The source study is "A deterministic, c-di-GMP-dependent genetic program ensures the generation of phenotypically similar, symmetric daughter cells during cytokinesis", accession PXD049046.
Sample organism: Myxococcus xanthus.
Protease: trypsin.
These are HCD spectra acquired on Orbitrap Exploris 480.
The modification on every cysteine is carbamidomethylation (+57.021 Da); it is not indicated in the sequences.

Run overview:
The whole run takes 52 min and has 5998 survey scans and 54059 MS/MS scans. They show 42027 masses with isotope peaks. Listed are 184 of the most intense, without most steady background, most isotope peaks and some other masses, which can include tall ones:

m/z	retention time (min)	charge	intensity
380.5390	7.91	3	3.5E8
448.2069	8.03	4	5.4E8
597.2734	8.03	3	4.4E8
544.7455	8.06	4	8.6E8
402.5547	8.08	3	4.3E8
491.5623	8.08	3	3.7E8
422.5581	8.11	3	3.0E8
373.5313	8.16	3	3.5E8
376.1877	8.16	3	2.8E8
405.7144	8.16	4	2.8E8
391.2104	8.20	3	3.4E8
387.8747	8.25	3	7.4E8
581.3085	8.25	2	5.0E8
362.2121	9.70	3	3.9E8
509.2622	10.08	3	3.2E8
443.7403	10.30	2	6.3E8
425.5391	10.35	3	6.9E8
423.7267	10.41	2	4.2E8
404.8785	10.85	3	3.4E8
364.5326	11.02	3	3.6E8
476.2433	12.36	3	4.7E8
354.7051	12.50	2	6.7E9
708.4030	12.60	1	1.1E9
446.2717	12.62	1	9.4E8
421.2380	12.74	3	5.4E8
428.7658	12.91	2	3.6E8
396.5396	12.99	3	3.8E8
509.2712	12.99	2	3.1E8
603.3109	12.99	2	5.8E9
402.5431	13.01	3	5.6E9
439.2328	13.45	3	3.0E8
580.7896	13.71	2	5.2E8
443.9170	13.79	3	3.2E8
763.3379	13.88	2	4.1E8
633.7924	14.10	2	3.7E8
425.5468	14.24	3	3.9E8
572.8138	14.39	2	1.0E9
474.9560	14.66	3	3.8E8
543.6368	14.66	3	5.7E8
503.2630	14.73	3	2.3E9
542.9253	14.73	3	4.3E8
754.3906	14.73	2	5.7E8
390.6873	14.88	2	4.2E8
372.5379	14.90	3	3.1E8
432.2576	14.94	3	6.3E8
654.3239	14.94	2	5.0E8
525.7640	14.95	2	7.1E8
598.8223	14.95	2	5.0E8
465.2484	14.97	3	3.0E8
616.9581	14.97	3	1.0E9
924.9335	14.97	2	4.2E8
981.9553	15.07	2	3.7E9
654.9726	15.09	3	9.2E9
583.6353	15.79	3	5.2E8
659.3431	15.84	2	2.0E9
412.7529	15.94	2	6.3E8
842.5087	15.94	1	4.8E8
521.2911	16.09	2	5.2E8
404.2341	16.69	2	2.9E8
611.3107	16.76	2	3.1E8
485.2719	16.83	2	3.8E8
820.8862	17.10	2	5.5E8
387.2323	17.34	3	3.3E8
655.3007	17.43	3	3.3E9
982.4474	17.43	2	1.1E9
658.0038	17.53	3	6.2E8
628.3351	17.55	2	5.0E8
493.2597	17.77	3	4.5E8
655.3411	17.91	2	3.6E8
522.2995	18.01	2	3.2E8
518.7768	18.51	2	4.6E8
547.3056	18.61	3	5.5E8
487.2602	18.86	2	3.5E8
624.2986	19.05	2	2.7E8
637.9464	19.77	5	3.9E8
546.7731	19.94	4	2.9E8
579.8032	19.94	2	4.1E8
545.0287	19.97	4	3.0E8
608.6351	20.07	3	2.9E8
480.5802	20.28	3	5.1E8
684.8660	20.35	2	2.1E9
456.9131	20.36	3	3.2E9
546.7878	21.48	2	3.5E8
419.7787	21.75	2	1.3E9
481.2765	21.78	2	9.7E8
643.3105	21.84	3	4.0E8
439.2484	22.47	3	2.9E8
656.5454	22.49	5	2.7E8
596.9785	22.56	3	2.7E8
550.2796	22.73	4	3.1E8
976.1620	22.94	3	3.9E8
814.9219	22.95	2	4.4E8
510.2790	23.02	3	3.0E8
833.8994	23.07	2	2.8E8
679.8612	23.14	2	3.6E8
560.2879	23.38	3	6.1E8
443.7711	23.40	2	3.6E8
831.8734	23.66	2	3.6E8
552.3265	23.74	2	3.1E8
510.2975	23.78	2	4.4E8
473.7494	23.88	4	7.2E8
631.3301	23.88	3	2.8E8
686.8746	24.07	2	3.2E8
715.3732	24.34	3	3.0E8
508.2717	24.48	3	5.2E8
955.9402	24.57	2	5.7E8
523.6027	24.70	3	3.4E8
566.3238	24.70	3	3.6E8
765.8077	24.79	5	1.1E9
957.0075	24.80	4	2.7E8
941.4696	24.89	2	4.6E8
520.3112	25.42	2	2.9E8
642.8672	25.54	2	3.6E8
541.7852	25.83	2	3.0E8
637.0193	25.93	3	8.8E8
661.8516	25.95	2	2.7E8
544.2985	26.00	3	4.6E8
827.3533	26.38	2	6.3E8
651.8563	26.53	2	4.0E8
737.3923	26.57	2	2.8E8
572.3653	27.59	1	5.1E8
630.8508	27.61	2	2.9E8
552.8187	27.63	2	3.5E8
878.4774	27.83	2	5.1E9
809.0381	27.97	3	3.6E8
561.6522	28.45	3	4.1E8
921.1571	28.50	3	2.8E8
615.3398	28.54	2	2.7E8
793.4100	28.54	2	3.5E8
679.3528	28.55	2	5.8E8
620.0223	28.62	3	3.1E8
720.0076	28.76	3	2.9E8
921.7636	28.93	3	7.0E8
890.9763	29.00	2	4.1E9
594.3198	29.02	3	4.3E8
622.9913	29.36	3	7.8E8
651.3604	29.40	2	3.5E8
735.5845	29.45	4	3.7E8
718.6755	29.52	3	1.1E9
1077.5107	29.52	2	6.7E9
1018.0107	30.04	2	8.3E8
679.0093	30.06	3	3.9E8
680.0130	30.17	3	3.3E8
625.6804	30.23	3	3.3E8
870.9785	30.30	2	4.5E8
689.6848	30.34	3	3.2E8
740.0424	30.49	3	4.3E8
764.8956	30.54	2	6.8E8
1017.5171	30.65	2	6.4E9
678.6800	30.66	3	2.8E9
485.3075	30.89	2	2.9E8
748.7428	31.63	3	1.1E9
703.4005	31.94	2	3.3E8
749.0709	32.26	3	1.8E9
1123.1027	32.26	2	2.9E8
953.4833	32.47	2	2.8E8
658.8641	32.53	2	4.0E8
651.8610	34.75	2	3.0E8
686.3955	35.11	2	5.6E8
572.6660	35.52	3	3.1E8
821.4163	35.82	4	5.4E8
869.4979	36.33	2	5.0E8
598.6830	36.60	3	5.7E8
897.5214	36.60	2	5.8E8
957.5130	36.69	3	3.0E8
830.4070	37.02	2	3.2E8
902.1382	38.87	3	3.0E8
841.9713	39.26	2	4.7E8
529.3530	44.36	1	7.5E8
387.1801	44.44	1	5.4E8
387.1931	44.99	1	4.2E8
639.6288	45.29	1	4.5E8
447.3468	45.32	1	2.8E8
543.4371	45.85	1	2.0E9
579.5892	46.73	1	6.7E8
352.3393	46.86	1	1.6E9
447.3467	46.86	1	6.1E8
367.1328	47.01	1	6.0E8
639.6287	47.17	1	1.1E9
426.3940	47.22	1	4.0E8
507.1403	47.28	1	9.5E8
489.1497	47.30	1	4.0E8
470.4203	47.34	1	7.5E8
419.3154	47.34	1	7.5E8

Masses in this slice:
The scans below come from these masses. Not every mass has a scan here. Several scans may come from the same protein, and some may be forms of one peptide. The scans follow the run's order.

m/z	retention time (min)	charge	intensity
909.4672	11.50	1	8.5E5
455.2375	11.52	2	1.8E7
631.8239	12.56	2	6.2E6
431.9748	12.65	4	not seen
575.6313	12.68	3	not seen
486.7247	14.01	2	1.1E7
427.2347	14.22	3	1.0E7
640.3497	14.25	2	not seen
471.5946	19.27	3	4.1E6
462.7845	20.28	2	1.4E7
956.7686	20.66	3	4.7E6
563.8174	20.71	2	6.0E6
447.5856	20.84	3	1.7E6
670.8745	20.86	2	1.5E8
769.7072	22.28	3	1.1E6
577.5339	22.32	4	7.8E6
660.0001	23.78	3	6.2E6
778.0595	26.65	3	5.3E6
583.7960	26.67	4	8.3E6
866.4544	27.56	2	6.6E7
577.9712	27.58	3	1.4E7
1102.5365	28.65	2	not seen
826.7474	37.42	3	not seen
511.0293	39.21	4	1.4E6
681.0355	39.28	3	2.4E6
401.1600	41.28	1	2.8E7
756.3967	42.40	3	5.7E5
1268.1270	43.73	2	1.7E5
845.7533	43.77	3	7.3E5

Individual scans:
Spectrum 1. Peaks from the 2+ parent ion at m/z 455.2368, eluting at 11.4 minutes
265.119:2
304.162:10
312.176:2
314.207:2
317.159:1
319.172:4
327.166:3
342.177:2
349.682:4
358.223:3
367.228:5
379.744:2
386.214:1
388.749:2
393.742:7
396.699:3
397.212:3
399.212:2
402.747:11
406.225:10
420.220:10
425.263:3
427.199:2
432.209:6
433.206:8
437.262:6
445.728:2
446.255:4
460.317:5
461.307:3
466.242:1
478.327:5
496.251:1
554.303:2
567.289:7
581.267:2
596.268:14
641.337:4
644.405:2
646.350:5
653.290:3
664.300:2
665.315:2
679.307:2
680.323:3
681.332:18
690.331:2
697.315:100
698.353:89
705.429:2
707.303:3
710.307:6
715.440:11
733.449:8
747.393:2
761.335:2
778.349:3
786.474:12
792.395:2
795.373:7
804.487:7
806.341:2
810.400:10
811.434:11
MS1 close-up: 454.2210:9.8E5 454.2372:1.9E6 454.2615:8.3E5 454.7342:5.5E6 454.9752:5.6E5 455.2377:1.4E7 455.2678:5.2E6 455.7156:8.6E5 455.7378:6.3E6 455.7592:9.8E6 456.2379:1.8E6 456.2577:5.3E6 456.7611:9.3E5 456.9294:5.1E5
Fragment annotation: 304.162 y2 +ER | 433.206 y3 +E | 596.268 y4 +Y | 697.315 y5 +T | 810.400 y6 +I | 314.207 b3 +VIT | 679.307 y5-H2O | 792.395 y6-H2O | 396.699 y6-H2O²⁺
Call: VITYEER
P(correct): 99%
Source protein: DNA gyrase subunit B (gyrB, Q1DFM8)
Apparently also in the isolation window: VIGSELHR, 2+, precursor 455.76. Ions: 312.176 y2 | 425.263 y3 | 554.303 y4 | 641.337 y5 | 698.353 y6

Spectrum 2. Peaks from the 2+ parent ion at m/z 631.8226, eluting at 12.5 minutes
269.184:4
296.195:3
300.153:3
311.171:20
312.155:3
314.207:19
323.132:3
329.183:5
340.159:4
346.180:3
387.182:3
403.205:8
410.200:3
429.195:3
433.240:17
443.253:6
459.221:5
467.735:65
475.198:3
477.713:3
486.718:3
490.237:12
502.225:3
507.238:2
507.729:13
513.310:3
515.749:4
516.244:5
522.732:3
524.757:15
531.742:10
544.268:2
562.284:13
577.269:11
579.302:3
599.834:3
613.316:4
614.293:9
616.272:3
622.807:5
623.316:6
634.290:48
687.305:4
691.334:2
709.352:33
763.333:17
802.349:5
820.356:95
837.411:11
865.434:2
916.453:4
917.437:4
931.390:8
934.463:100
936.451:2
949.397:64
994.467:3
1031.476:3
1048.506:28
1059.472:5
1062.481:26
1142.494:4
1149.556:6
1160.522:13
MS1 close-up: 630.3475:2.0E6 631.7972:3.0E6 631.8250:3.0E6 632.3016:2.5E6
Fragment annotation: 433.240 y4 | 562.284 y5 +E | 709.352 y6 +F | 837.411 y7 +Q | 934.463 y8 +P | 467.735 y8²⁺ | 1048.506 y9 +N | 524.757 y9²⁺ | 1149.556 y10 +T | 329.183 b3 +LTN | 544.268 y5-H2O | 410.200 y7-H2O²⁺ | 916.453 y8-H2O | 917.437 y8-NH3 | 459.221 y8-NH3²⁺ | 1031.476 y9-NH3 | 515.749 y9-H2O²⁺ | 516.244 y9-NH3²⁺ | 311.171 b3-H2O | 312.155 b3-NH3 | 623.316 precursor-NH3²⁺ | 340.159 internal-NPQ
Call: LTNPQFEGQTK
P(correct): 99%
Source protein: DNA gyrase subunit B (gyrB, Q1DFM8)
Apparently also in the isolation window: SLLEGEGSSGGGGR, 2+, precursor 631.80. Ions: 314.207 b3 | 403.205 y5 | 443.253 b4 | 490.237 y6 | 577.269 y7 | 634.290 y8 | 763.333 y9 | 820.356 y10 | 949.397 y11 | 1062.481 y12

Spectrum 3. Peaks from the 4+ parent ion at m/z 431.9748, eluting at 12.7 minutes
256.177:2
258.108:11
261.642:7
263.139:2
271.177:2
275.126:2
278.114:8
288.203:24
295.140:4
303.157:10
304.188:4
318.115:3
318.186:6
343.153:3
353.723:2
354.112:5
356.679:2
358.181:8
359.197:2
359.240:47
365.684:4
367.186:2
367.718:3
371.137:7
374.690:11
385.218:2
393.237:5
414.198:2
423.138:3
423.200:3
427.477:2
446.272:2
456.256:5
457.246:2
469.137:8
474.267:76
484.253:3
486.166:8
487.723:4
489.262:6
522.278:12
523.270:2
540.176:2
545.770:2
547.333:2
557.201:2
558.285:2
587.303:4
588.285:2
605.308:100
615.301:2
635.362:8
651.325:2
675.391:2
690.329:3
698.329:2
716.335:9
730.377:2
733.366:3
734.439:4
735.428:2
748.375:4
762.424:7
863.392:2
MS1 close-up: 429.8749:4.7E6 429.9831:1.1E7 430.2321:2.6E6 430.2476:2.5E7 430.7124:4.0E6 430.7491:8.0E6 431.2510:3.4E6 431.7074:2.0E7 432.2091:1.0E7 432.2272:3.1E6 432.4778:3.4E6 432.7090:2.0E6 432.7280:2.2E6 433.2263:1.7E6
Fragment annotation: 385.218 y3 +HTK | 651.325 y5 +EH | 748.375 y6 +P | 374.690 y6²⁺ | 863.392 y7 +D | 545.770 y9²⁺ +VQ | 256.177 b2 +VR | 393.237 b3 +H | 522.278 b4 +E | 261.642 b4²⁺ | 635.362 b5 +L | 318.186 b5²⁺ | 734.439 b6 +V | 367.718 b6²⁺ | 489.262 b8²⁺ +QD | 365.684 y6-H2O²⁺ | 423.200 y7-H2O²⁺ | 487.723 y8-NH3²⁺ | 427.477 precursor-H2O⁴⁺
Call: VRHELVQDPEHHTK
P(correct): 99%
Source protein: DNA gyrase subunit B (gyrB, Q1DFM8)
Apparently also in the isolation window: EQMDALR, 2+, precursor 431.71. Ions: 258.108 b2 | 288.203 y2 | 359.240 y3 | 474.267 y4 | 605.308 y5 | 733.366 y6

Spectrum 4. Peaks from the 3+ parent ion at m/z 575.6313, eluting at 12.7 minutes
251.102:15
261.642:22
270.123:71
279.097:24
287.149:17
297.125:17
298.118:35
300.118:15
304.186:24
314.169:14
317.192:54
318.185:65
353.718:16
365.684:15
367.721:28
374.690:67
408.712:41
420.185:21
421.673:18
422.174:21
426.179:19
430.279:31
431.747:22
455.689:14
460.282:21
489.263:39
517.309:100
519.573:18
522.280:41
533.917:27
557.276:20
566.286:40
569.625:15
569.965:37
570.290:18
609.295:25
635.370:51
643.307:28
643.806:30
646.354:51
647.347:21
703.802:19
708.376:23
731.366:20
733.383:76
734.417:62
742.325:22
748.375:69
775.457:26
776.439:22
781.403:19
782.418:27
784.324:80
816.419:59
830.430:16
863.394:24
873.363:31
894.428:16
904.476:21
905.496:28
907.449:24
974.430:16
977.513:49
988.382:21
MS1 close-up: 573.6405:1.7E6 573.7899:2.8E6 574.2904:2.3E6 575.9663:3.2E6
The same neutral mass as scan 3, in a different charge state and at about the same time. Recurring here: that scan's b4²⁺, b5, b5²⁺, b6²⁺, b8²⁺, y6, y6²⁺ and y7.
Fragment annotation: 748.375 y6 | 374.690 y6²⁺ | 863.394 y7 +D | 522.280 b4 | 261.642 b4²⁺ | 635.370 b5 +L | 318.185 b5²⁺ | 734.417 b6 +V | 367.721 b6²⁺ | 431.747 b7²⁺ +Q | 977.513 b8 +D | 489.263 b8²⁺ | 365.684 y6-H2O²⁺ | 974.430 y8-NH3 | 569.625 precursor-H2O³⁺ | 569.965 precursor-NH3³⁺
Call: VRHELVQDPEHHTK
P(correct): 90%
Source protein: DNA gyrase subunit B (gyrB, Q1DFM8)

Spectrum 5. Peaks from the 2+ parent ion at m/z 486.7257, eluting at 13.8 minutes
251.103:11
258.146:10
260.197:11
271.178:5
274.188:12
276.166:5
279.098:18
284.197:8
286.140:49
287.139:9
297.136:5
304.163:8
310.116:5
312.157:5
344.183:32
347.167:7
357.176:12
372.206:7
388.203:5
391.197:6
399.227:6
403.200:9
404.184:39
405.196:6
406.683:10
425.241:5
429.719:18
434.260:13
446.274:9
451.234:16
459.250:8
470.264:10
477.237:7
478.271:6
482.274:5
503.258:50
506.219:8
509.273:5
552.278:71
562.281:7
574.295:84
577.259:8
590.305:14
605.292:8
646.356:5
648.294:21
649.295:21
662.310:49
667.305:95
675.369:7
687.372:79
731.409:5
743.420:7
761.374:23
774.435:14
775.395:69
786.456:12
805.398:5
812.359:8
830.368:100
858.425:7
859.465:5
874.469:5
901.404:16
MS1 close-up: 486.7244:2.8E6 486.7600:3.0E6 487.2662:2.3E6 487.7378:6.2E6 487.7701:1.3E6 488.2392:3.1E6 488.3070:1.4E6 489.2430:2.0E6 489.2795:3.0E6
Fragment annotation: 304.163 y2 +ER | 451.234 y3 +F | 552.278 y4 +T | 667.305 y5 +D | 830.368 y6 +Y | 901.404 y7 +A | 287.139 y2-NH3 | 649.295 y5-H2O | 812.359 y6-H2O | 406.683 y6-H2O²⁺
Call: AAYDTFER
P(correct): 99%
Source protein: DNA gyrase subunit B (gyrB, Q1DFM8)

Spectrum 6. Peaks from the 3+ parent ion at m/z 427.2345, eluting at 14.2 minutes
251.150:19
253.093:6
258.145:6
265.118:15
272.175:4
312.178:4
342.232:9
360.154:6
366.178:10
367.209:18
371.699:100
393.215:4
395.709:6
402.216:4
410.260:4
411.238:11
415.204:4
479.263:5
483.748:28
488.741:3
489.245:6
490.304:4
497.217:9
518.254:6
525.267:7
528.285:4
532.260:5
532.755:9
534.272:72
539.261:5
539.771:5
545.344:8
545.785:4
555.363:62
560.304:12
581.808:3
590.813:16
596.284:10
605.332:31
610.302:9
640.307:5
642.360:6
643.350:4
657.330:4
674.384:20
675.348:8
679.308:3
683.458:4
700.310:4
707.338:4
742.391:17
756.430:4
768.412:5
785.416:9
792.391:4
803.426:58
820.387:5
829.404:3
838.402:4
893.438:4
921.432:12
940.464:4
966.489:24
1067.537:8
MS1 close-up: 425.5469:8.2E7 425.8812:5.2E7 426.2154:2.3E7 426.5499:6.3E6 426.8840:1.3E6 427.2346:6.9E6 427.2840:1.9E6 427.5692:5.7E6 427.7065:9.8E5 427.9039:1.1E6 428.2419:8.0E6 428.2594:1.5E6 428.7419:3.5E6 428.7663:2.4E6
Relative to scan 1, the neutral mass is about 370.22 Da heavier. Moved by the same mass: scan 1's y2 to 674.384 (y5 here), y3 to 803.426 (y6 here), y4 to 966.489 (y7 here), y5 to 1067.537 (y8 here).
Fragment annotation: 545.344 y4 | 674.384 y5 +E | 803.426 y6 +E | 402.216 y6²⁺ | 966.489 y7 +Y | 483.748 y7²⁺ | 1067.537 y8 +T | 534.272 y8²⁺ | 590.813 y9²⁺ +I | 258.145 y2-H2O | 785.416 y6-H2O | 393.215 y6-H2O²⁺ | 525.267 y8-H2O²⁺ | 581.808 y9-H2O²⁺
Call: VITYEERLEK
P(correct): 99%
Source protein: DNA gyrase subunit B (gyrB, Q1DFM8)

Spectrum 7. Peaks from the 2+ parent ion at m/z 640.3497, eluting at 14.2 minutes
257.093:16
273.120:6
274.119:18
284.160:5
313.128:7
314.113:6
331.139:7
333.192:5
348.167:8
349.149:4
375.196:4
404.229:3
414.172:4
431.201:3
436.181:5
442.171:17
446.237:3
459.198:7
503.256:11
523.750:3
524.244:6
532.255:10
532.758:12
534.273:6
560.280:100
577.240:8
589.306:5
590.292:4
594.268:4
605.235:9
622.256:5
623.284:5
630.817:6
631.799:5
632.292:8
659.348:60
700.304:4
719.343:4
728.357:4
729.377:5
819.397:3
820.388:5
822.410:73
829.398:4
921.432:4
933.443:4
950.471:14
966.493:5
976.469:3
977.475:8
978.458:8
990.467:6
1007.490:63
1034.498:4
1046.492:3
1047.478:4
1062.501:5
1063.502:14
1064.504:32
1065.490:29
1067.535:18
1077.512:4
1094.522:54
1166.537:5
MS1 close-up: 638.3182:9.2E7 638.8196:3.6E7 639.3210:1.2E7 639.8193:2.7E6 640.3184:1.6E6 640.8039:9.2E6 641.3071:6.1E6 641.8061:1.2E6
The same neutral mass as scan 6, in a different charge state and at about the same time. The peaks in common include scan 6's y7, y8 and y8²⁺.
Fragment annotation: 966.493 y7 | 1067.535 y8 +T | 534.273 y8²⁺ | 446.237 b7²⁺
Call: VITYEERLEK
P(correct): 90%
Source protein: DNA gyrase subunit B (gyrB, Q1DFM8)

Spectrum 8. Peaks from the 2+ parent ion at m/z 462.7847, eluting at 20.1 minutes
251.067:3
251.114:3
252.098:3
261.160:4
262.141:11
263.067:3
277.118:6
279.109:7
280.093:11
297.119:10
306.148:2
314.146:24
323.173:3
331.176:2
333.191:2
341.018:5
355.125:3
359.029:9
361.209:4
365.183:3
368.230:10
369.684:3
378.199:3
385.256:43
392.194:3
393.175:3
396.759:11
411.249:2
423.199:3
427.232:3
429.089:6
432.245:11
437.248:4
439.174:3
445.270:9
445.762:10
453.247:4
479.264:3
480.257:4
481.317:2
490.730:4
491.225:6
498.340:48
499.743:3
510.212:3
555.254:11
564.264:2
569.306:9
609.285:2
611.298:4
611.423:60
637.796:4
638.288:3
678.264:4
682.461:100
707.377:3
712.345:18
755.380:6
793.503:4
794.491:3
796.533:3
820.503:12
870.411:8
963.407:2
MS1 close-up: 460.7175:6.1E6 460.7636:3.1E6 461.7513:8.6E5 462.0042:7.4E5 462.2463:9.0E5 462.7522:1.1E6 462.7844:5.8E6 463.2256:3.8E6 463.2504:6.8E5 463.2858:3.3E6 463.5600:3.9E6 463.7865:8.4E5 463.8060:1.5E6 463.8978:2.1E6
Fragment annotation: 385.256 y3 +PLR | 498.340 y4 +L | 611.423 y5 +I | 682.461 y6 +A | 314.146 b3 +NQA | 427.232 b4 +I | 368.230 y3-NH3 | 481.317 y4-NH3 | 297.119 b3-NH3
Call: NQAILPLR
P(correct): 99%
Source protein: DNA gyrase subunit B (gyrB, Q1DFM8)
Apparently also in the isolation window: LFEQDWHAVDK, 3+, precursor 463.23. Ions: 261.160 b2 | 262.141 y2 | 361.209 y3 | 432.245 y4 | 569.306 y5 | 755.380 y6 | 870.411 y7

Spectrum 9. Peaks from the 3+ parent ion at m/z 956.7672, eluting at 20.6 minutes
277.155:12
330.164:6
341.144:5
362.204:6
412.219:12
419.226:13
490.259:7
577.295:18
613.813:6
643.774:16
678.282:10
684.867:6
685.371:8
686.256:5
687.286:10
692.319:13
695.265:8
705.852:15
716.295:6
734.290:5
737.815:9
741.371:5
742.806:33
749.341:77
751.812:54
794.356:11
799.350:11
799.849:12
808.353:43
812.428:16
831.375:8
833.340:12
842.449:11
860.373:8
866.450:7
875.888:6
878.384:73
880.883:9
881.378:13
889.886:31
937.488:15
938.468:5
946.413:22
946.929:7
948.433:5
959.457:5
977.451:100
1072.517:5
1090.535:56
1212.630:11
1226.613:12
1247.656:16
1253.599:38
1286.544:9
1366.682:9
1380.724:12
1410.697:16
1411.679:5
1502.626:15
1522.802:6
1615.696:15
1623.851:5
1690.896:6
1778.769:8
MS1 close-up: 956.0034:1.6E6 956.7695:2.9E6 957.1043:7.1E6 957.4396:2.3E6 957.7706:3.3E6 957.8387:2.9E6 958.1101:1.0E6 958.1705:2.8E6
Fragment annotation: 362.204 y4 | 419.226 y5 +G | 490.259 y6 +A | 577.295 y7 +S | 692.319 y8 +D | 749.341 y9 +G | 878.384 y10 +E | 977.451 y11 +V | 1090.535 y12 +I | 1253.599 y13 +Y | 1366.682 y14 +L | 831.375 b7 | 946.413 b8 +D | 1286.544 b11 +PNE | 643.774 b11²⁺ | 687.286 b12²⁺ +S | 1502.626 b13 +E | 751.812 b13²⁺ | 1615.696 b14 +L | 808.353 b14²⁺ | 1778.769 b15 +Y | 889.886 b15²⁺ | 860.373 y10-H2O | 1072.517 y12-H2O | 678.282 b12-H2O²⁺ | 742.806 b13-H2O²⁺ | 799.350 b14-H2O²⁺ | 799.849 b14-NH3²⁺ | 880.883 b15-H2O²⁺ | 881.378 b15-NH3²⁺ | 277.155 internal-LY | 330.164 internal-SEL | 341.144 internal-PNE
Call: LADCQSRDPNESELYIVEGDSAGGSAK
P(correct): 99%
Source protein: DNA gyrase subunit B (gyrB, Q1DFM8)

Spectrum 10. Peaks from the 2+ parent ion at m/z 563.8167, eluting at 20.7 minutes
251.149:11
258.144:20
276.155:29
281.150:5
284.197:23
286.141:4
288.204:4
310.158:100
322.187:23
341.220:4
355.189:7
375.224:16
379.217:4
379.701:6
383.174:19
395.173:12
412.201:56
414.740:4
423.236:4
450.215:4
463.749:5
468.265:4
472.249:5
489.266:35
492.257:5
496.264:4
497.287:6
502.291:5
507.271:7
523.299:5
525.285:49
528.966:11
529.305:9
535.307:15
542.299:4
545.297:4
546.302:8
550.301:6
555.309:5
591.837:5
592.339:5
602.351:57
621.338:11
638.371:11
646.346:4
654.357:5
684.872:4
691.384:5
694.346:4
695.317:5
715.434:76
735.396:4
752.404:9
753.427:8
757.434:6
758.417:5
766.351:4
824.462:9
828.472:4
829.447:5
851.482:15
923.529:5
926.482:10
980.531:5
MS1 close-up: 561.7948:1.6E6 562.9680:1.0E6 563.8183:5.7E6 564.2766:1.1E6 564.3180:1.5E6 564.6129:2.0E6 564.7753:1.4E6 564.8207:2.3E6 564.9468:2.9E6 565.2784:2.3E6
Fragment annotation: 276.155 y2 +EK | 375.224 y3 +V | 489.266 y4 +N | 602.351 y5 +L | 715.434 y6 +I | 535.307 y7²⁺ +K[+226.0776] | 412.201 b2 +GK[+226.0776] | 525.285 b3 +I | 638.371 b4 +L | 851.482 b6 +NV | 980.531 b7 +E | 258.144 y2-H2O | 395.173 b2-NH3 | 507.271 b3-H2O | 621.338 b4-NH3 | 497.287 a3 | 555.309 precursor-NH3²⁺ | 341.220 internal-ILN | 468.265 internal-K[+226.0776]I
Call: GK[+226.0776]ILNVEK
P(correct): 90%
Source protein: DNA gyrase subunit B (gyrB, Q1DFM8)

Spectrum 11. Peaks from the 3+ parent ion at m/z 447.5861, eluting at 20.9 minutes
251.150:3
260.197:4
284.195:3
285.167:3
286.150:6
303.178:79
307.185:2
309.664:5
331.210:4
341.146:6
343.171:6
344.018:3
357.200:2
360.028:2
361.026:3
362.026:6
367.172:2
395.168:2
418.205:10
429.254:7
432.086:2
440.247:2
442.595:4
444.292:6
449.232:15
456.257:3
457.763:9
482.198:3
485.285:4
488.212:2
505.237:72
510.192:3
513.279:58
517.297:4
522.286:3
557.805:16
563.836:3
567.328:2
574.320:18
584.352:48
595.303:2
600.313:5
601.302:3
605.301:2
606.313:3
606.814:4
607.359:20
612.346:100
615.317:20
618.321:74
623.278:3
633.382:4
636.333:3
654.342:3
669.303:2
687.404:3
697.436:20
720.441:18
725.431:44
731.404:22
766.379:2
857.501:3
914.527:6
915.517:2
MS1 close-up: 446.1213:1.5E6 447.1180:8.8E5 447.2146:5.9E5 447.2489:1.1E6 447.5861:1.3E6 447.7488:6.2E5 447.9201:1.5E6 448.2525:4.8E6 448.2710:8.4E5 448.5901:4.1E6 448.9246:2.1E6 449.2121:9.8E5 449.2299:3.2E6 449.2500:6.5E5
Fragment annotation: 260.197 y2 +LK | 517.297 y5 +GAE | 574.320 y6 +G | 687.404 y7 +L | 654.342 b7 | 636.333 b7-H2O
Call: VLTPGGELGGAELK
P(correct): 90%
Source protein: DNA gyrase subunit B (gyrB, Q1DFM8)
Apparently also in the isolation window: LDAEGHLYLVGR, 3+, precursor 448.24. Ions: 331.210 y3 | 444.292 y4 | 607.359 y5 | 623.278 b6 | 720.441 y6 | 857.501 y7 | 914.527 y8

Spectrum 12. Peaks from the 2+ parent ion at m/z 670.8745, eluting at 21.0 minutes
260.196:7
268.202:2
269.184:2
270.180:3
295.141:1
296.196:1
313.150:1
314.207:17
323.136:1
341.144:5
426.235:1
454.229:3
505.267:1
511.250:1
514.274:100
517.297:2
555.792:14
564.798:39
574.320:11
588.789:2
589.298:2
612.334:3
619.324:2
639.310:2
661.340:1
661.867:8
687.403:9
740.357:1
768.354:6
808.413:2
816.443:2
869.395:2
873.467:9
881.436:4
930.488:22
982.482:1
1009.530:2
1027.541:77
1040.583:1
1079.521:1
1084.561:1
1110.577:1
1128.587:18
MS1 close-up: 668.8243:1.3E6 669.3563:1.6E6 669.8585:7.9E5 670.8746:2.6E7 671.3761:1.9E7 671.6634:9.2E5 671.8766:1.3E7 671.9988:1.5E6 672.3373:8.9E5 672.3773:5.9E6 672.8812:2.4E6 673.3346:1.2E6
The same neutral mass as scan 11, at another charge and at about the same time. Shared peaks include that scan's y2, y5, y6 and y7.
Fragment annotation: 260.196 y2 +LK | 517.297 y5 +GAE | 574.320 y6 +G | 687.403 y7 +L | 816.443 y8 +E | 873.467 y9 +G | 930.488 y10 +G | 1027.541 y11 +P | 514.274 y11²⁺ | 1128.587 y12 +T | 564.798 y12²⁺ | 314.207 b3 +VLT | 1009.530 y11-H2O | 505.267 y11-H2O²⁺ | 1110.577 y12-H2O | 555.792 y12-H2O²⁺ | 612.334 y13-H2O²⁺ | 296.196 b3-H2O | 661.867 precursor-H2O²⁺ | 313.150 internal-TPGG | 341.144 internal-PGGE | 454.229 internal-PGGEL | 511.250 internal-PGGELG
Call: VLTPGGELGGAELK
P(correct): 99%
Source protein: DNA gyrase subunit B (gyrB, Q1DFM8)

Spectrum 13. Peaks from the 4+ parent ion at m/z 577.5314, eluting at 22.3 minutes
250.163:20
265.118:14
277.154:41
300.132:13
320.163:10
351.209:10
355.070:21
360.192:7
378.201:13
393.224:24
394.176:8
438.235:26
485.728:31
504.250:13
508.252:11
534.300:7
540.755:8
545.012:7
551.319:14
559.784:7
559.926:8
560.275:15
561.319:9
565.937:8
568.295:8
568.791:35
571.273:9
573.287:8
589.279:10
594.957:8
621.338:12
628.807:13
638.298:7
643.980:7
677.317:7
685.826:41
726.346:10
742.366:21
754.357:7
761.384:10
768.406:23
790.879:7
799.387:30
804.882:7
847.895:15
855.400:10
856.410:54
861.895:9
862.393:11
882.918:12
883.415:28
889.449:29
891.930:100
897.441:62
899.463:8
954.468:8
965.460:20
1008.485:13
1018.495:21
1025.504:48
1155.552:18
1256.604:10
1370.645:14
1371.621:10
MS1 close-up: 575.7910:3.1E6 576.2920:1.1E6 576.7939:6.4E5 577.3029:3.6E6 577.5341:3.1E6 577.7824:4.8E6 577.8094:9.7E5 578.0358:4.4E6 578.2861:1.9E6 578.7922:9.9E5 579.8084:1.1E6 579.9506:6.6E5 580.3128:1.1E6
Fragment annotation: 438.235 y4 | 551.319 y5 +L | 889.449 y9 | 1018.495 y10 +E | 1155.552 y11 +H | 1256.604 y12 +T | 628.807 y12²⁺ | 1370.645 y13 +N | 685.826 y13²⁺ | 742.366 y14²⁺ +I | 799.387 y15²⁺ +N | 856.410 y16²⁺ +N | 571.273 y16³⁺ | 891.930 y17²⁺ +A | 594.957 y17³⁺ | 965.460 y18²⁺ +F | 643.980 y18³⁺ | 277.154 b2 +IY | 378.201 b3 +T | 534.300 y5-NH3 | 677.317 y13-NH3²⁺ | 790.879 y15-NH3²⁺ | 847.895 y16-NH3²⁺ | 882.918 y17-H2O²⁺ | 883.415 y17-NH3²⁺ | 360.192 b3-H2O | 265.118 internal-YT | 300.132 internal-ANN | 320.163 internal-TFA
Call: IYTFANNINTHEGGSHLSGFK
P(correct): 99%
Source protein: DNA gyrase subunit B (gyrB, Q1DFM8)
Apparently also in the isolation window: KQEFLDFAR, 2+, precursor 577.30. Ions: 393.224 y3 | 508.252 y4 | 621.338 y5 | 761.384 b6 | 768.406 y6 | 897.441 y7 | 1025.504 y8

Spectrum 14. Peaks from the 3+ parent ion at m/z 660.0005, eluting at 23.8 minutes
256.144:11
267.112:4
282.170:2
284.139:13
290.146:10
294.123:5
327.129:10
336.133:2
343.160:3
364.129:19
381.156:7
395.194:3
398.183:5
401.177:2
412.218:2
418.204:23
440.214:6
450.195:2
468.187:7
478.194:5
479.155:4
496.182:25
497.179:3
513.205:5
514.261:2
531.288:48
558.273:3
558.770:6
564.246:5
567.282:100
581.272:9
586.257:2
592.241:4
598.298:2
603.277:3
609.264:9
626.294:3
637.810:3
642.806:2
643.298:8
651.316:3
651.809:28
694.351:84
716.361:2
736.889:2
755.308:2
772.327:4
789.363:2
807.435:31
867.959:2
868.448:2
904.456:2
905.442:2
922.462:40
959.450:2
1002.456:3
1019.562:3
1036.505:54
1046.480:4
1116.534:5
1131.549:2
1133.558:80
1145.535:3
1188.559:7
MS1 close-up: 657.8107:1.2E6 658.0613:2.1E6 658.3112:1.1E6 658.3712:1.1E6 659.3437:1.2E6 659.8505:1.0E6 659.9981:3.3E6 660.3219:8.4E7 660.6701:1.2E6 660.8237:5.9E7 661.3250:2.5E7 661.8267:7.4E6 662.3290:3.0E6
Fragment annotation: 736.889 y12²⁺ | 867.959 y14²⁺ +YV
Call: DQYVKDEHALNEYLLK
P(correct): 50%
Competing matches: M[+15.9949]TNIGTFRAYLNEYLR (confidence 10%)
Source protein: DNA gyrase subunit B (gyrB, Q1DFM8), if the peptide is right
Apparently also in the isolation window: WPNDLYLQDR, 2+, precursor 660.32. Ions: 284.139 b2 | 290.146 y2 | 398.183 b3 | 418.204 y3 | 531.288 y4 | 626.294 b5 | 694.351 y5 | 807.435 y6 | 922.462 y7 | 1036.505 y8 | 1133.558 y9

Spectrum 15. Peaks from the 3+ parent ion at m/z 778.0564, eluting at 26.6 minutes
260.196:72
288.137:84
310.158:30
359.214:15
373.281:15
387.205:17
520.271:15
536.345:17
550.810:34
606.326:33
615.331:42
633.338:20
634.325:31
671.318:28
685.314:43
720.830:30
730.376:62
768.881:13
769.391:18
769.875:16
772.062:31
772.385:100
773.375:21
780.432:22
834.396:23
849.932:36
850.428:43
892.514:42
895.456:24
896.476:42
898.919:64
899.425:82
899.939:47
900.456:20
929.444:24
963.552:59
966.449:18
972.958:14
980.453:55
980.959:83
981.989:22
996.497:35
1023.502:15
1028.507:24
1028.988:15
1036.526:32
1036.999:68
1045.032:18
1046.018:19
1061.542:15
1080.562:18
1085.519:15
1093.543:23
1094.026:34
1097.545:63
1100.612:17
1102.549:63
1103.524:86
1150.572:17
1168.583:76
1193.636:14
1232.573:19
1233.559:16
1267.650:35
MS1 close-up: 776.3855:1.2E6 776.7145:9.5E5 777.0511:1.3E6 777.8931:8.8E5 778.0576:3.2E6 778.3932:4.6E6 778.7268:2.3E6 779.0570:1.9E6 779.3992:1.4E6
Fragment annotation: 260.196 y2 +LK | 373.281 y3 +L | 536.345 y4 +Y | 892.514 y7 +LNE | 963.552 y8 +A | 1100.612 y9 +H | 550.810 y9²⁺ | 615.331 y10²⁺ +E | 849.932 y12²⁺ +K[+226.0776]D | 1045.032 y15²⁺ +QYV | 1102.549 y16²⁺ +D | 634.325 b5 | 1103.524 b7 +K[+226.0776]D | 1232.573 b8 +E | 685.314 b9²⁺ +H | 720.830 b10²⁺ +A | 834.396 b12²⁺ +LN | 898.919 b13²⁺ +E | 980.453 b14²⁺ +Y | 1036.999 b15²⁺ +L | 1093.543 b16²⁺ +L | 606.326 y10-H2O²⁺ | 1036.526 y15-NH3²⁺ | 1094.026 y16-NH3²⁺ | 1085.519 b7-H2O | 772.062 precursor-H2O³⁺ | 772.385 precursor-NH3³⁺ | 850.428 y12²⁺+i | 899.425 b13²⁺+i | 980.959 b14²⁺+i
Call: KDQYVK[+226.0776]DEHALNEYLLK
P(correct): 90%
Source protein: DNA gyrase subunit B (gyrB, Q1DFM8)

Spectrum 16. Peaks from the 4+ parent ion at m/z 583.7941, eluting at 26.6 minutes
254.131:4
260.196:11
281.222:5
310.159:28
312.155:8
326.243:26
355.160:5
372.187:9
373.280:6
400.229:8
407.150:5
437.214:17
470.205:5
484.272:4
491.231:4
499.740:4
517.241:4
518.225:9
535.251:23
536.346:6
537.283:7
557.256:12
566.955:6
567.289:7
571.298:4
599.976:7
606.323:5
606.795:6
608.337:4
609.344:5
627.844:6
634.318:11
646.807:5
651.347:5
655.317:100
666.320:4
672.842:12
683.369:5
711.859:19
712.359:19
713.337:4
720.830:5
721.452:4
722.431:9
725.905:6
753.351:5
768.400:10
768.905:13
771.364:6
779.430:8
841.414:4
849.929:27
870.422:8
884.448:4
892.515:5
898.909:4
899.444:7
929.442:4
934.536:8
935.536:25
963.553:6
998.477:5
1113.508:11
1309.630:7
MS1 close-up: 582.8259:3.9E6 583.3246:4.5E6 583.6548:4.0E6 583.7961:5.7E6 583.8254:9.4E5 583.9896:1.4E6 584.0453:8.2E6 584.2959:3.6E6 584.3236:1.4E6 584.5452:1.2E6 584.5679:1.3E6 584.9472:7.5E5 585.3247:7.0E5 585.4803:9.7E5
The same neutral mass as scan 15, at another charge and at about the same time. Recurring here: that scan's b10²⁺, b13²⁺, y2, y3, y4, y7, y8 and y12²⁺.
Fragment annotation: 260.196 y2 +LK | 373.280 y3 +L | 536.346 y4 +Y | 779.430 y6 +NE | 892.515 y7 +L | 963.553 y8 +A | 672.842 y11²⁺ +DEH | 849.929 y12²⁺ +K[+226.0776] | 566.955 y12³⁺ | 599.976 y13³⁺ +V | 372.187 b3 +KDQ | 535.251 b4 +Y | 634.318 b5 +V | 720.830 b10²⁺ | 898.909 b13²⁺ +LNE | 606.323 y10-H2O²⁺ | 841.414 y12-NH3²⁺ | 355.160 b3-NH3 | 517.241 b4-H2O | 518.225 b4-NH3 | 567.289 y12³⁺+i
Call: KDQYVK[+226.0776]DEHALNEYLLK
P(correct): 90%
Source protein: DNA gyrase subunit B (gyrB, Q1DFM8)

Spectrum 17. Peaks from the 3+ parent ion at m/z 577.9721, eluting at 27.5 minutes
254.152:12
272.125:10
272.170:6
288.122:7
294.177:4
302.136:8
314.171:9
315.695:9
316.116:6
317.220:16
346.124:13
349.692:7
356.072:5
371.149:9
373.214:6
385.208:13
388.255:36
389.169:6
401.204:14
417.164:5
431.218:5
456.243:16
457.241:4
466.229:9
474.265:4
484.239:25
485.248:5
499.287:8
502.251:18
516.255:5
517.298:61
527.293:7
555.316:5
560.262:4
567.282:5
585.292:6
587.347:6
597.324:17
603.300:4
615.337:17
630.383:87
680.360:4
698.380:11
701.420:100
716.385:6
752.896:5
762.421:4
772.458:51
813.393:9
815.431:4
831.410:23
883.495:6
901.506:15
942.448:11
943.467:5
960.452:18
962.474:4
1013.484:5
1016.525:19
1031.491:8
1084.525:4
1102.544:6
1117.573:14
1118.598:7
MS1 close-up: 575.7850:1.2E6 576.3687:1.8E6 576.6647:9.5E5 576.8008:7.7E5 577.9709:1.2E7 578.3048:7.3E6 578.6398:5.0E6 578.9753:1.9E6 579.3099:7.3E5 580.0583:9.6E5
Fragment annotation: 317.220 y3 +AVK | 388.255 y4 +A | 517.298 y5 +E | 630.383 y6 +L | 315.695 y6²⁺ | 701.420 y7 +A | 772.458 y8 +A | 901.506 y9 +E | 1016.525 y10 +D | 1117.573 y11 +T | 401.204 b4 | 502.251 b5 +T | 615.337 b6 +L | 716.385 b7 +T | 831.410 b8 +D | 960.452 b9 +E | 1031.491 b10 +A | 499.287 y5-H2O | 883.495 y9-H2O | 254.152 b3-H2O | 484.239 b5-H2O | 597.324 b6-H2O | 698.380 b7-H2O | 813.393 b8-H2O | 942.448 b9-H2O | 1013.484 b10-H2O | 1084.525 b11-H2O | 272.125 internal-EAA | 302.136 internal-AET | 314.171 internal-ALE | 316.116 internal-DEA | 346.124 internal-TDE | 385.208 internal-EAAL | 389.169 internal-SAET | 417.164 internal-TDEA
Call: LSAETLTDEAALEAAVK
P(correct): 99%
Source protein: DNA gyrase subunit B (gyrB, Q1DFM8)

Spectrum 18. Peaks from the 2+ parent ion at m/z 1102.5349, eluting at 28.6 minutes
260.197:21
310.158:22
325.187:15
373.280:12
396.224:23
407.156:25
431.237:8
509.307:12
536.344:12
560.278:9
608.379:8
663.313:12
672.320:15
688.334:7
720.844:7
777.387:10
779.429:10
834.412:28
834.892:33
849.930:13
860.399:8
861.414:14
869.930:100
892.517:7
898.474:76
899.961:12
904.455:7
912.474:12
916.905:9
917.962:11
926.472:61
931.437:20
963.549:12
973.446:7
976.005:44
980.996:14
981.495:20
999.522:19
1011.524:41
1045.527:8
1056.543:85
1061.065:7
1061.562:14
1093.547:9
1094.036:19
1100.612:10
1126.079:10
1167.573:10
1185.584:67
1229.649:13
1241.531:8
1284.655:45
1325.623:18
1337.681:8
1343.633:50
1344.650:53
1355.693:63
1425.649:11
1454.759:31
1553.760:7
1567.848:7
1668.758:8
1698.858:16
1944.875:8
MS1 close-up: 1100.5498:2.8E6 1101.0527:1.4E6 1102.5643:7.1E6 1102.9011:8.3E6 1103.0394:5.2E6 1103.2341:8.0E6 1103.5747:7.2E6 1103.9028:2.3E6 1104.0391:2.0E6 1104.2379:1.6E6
Compared with scan 16, this peptide measures about 128.09 Da lighter. The peaks in common include that scan's y2, y3, y4, y6, y7, y8 and y12²⁺. Moved by the same mass: that scan's b4 to 407.156 (b3 here).
Fragment annotation: 260.197 y2 +LK | 373.280 y3 +L | 536.344 y4 +Y | 779.429 y6 +NE | 892.517 y7 +L | 963.549 y8 +A | 1100.612 y9 +H | 1229.649 y10 +E | 1698.858 y12 +K[+226.0776]D | 849.930 y12²⁺ | 980.996 y14²⁺ +YV | 407.156 b3 +DQY | 860.399 b5 +VK[+226.0776] | 1241.531 b8 +DEH | 1425.649 b10 +AL | 1944.875 b14 | 1094.036 precursor-NH3²⁺ | 981.495 y14²⁺+i
Call: DQYVK[+226.0776]DEHALNEYLLK
P(correct): 90%
Source protein: DNA gyrase subunit B (gyrB, Q1DFM8)

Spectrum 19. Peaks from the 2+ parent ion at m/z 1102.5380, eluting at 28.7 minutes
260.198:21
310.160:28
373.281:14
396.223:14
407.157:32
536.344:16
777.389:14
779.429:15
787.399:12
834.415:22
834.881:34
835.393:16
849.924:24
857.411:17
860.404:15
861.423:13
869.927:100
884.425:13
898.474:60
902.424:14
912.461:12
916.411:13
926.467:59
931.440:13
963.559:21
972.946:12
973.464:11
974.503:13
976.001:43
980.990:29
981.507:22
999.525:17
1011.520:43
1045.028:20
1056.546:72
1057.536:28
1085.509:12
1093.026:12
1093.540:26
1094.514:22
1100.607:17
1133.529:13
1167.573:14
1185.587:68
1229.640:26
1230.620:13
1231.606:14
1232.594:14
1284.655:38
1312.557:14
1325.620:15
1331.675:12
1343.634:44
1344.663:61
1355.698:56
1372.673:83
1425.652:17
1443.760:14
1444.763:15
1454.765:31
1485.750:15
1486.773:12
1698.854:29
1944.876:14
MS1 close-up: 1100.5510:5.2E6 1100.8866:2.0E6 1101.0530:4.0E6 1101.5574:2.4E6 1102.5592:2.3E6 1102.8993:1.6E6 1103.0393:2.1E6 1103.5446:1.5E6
Same precursor as scan 18 and at about the same time. Shared peaks include scan 18's y4, y6, y8, y9, y10, y12, y12²⁺ and y14²⁺.
Fragment annotation: 260.198 y2 +LK | 373.281 y3 +L | 536.344 y4 +Y | 779.429 y6 +NE | 963.559 y8 +AL | 1100.607 y9 +H | 1229.640 y10 +E | 1344.663 y11 +D | 1698.854 y12 +K[+226.0776] | 849.924 y12²⁺ | 980.990 y14²⁺ +YV | 1045.028 y15²⁺ +Q | 407.157 b3 +DQY | 860.404 b5 +VK[+226.0776] | 1312.557 b9 | 1425.652 b10 +L | 834.881 b12²⁺ +NE | 916.411 b13²⁺ +Y | 1944.876 b14 +L | 972.946 b14²⁺ | 1093.540 precursor-H2O²⁺
Call: DQYVK[+226.0776]DEHALNEYLLK
P(correct): 90%
Source protein: DNA gyrase subunit B (gyrB, Q1DFM8)

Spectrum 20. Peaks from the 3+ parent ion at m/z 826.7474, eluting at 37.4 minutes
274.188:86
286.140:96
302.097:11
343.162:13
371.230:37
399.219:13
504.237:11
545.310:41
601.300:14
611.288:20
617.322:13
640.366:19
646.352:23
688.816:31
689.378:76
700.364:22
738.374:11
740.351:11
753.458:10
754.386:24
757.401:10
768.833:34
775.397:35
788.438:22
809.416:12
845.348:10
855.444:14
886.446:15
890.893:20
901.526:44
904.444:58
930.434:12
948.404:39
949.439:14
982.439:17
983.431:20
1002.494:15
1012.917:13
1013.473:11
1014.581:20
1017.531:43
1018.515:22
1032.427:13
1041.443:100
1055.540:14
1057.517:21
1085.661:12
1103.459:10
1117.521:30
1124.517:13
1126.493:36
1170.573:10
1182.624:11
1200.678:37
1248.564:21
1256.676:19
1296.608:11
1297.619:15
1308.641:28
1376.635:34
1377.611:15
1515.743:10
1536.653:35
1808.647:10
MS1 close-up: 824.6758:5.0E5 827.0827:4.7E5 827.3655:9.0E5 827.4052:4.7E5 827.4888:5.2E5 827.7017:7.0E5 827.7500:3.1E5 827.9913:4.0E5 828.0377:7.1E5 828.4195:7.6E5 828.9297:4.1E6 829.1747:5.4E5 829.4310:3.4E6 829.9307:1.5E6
Fragment annotation: 545.310 y5 | 646.352 y6 +T | 775.397 y7 +E | 904.444 y8 +E | 1017.531 y9 +L | 1308.641 y12 +GSF | 601.300 b5 | 700.364 b6 +V | 1057.517 b9 +NDQ | 1170.573 b10 +L | 757.401 y7-H2O | 886.446 y8-H2O | 617.322 y11-H2O²⁺ | 1124.517 y20-H2O²⁺ | 1296.608 b12-H2O | 1297.619 b12-NH3
Call: LVEQMVNDQLGSFLEETPMVAK
P(correct): 90%
Source protein: DNA gyrase subunit B (gyrB, Q1DFM8)

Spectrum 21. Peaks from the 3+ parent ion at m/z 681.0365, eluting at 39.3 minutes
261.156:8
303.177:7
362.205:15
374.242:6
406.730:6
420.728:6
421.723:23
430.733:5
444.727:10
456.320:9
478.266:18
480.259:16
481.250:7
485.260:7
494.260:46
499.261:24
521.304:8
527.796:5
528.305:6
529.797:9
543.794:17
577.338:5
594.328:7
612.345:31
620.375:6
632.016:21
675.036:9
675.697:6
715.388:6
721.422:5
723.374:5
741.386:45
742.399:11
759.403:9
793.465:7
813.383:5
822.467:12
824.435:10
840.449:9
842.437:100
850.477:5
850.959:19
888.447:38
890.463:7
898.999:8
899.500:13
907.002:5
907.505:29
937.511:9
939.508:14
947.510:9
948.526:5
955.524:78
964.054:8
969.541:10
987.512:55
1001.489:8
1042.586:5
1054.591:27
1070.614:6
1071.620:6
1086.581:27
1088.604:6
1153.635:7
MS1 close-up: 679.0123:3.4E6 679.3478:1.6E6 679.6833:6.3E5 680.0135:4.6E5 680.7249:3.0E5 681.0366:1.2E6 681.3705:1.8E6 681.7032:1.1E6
Fragment annotation: 362.205 y4 | 499.261 y5 +H | 612.345 y6 +L | 741.386 y7 +E | 842.437 y8 +T | 421.723 y8²⁺ | 955.524 y9 +L | 478.266 y9²⁺ | 1054.591 y10 +V | 527.796 y10²⁺ | 577.338 y11²⁺ +V | 898.999 y17²⁺ | 947.510 y18²⁺ +P | 632.016 y18³⁺ | 759.403 b7 | 888.447 b8 +E | 444.727 b8²⁺ | 987.512 b9 +V | 494.260 b9²⁺ | 1086.581 b10 +V | 543.794 b10²⁺ | 715.388 b13²⁺ +LTE | 840.449 b15²⁺ +LH | 481.250 y5-H2O | 594.328 y6-H2O | 723.374 y7-H2O | 824.435 y8-H2O | 937.511 y9-H2O | 890.463 y17-NH3²⁺ | 485.260 b9-H2O²⁺ | 675.036 precursor-H2O³⁺ | 899.500 y17²⁺+i
Call: FPGKDTLEVVLTELHAGSK
P(correct): 99%
Source protein: DNA gyrase subunit B (gyrB, Q1DFM8)

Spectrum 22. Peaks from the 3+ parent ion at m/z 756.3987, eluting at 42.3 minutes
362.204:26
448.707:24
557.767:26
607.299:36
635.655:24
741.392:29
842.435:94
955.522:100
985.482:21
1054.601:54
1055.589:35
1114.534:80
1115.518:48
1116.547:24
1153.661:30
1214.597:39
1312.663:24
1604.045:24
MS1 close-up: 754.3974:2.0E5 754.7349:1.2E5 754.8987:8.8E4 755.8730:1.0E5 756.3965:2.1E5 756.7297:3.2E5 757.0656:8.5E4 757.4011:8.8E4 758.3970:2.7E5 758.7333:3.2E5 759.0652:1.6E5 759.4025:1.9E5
Fragment annotation: none made
Call: unassigned

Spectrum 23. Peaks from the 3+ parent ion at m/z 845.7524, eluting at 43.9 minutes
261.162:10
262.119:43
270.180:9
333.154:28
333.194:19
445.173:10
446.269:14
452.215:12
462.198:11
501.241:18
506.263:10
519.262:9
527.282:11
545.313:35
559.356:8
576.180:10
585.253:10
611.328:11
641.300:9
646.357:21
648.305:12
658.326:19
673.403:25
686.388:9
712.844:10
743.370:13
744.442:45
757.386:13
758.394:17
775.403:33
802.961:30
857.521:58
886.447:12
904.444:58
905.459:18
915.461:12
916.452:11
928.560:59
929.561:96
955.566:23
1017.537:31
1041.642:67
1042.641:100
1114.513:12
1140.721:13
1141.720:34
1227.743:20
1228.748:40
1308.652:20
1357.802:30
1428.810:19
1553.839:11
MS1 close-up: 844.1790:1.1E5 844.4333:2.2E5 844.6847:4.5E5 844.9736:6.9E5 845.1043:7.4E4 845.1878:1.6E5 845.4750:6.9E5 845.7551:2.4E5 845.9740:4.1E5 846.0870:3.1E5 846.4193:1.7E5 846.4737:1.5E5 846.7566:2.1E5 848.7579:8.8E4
Against scan 20, the neutral mass is about 57.01 Da heavier. The peaks in common include scan 20's y5, y6, y7, y8, y9 and y12. Shifted by that mass: that scan's b5 to 658.326 (b6 here), b6 to 757.386 (b7 here), b9 to 1114.513 (b10 here).
Fragment annotation: 545.313 y5 | 646.357 y6 +T | 775.403 y7 +E | 904.444 y8 +E | 1017.537 y9 +L | 1308.652 y12 +GSF | 270.180 b3 +GLV | 527.282 b5 +EQ | 658.326 b6 +M | 757.386 b7 +V | 1114.513 b10 +NDQ | 886.447 y8-H2O | 641.300 b6-NH3
Call: GLVEQMVNDQLGSFLEETPMVAK
P(correct): 99%
Source protein: DNA gyrase subunit B (gyrB, Q1DFM8)
Apparently also in the isolation window: FNAESVLALANLLGTR, 2+, precursor 844.97. Ions: 262.119 b2 | 333.154 b3 | 446.269 y4 | 462.198 b4 | 559.356 y5 | 673.403 y6 | 857.521 y8 | 928.560 y9 | 1041.642 y10 | 1227.743 y12

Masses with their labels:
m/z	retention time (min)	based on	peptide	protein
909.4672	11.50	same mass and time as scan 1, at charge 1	VITYEER	gyrB
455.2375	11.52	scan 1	VITYEER	gyrB
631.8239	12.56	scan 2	LTNPQFEGQTK	gyrB
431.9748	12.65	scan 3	VRHELVQDPEHHTK	gyrB
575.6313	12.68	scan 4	VRHELVQDPEHHTK	gyrB
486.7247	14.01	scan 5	AAYDTFER	gyrB
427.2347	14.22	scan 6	VITYEERLEK	gyrB
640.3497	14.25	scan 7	VITYEERLEK	gyrB
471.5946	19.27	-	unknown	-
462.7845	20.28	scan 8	NQAILPLR	gyrB
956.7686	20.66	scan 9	LADCQSRDPNESELYIVEGDSAGGSAK	gyrB
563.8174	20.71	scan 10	GK[+226.0776]ILNVEK	gyrB
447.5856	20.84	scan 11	VLTPGGELGGAELK	gyrB
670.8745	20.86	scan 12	VLTPGGELGGAELK	gyrB
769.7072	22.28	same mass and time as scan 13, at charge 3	IYTFANNINTHEGGSHLSGFK	gyrB
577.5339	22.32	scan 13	IYTFANNINTHEGGSHLSGFK	gyrB
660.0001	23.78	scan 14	DQYVKDEHALNEYLLK (uncertain)	gyrB, if the peptide is right
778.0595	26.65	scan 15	KDQYVK[+226.0776]DEHALNEYLLK	gyrB
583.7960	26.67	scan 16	KDQYVK[+226.0776]DEHALNEYLLK	gyrB
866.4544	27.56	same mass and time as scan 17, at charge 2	LSAETLTDEAALEAAVK	gyrB
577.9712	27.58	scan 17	LSAETLTDEAALEAAVK	gyrB
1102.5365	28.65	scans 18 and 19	DQYVK[+226.0776]DEHALNEYLLK	gyrB
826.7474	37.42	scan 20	LVEQMVNDQLGSFLEETPMVAK	gyrB
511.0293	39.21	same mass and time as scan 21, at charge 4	FPGKDTLEVVLTELHAGSK	gyrB
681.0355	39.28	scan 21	FPGKDTLEVVLTELHAGSK	gyrB
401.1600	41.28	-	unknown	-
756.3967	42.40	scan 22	unknown	-
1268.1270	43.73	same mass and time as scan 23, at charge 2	GLVEQMVNDQLGSFLEETPMVAK	gyrB
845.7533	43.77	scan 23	GLVEQMVNDQLGSFLEETPMVAK	gyrB

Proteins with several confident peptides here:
- Scans 1, 2, 3, 4, 5, 6, 7, 8, 9, 10, 11, 12, 13, 15, 16, 17, 18, 19, 20, 21 and 23: 16 peptides of DNA gyrase subunit B (gyrB, Q1DFM8). These scans cover residues 98-116, 278-298, 339-349, 359-381, 419-445, 452-467, 554-570, 578-591, 597-606, 625-649 and 658-671 of its 815 residues. Scan 14 may belong here too.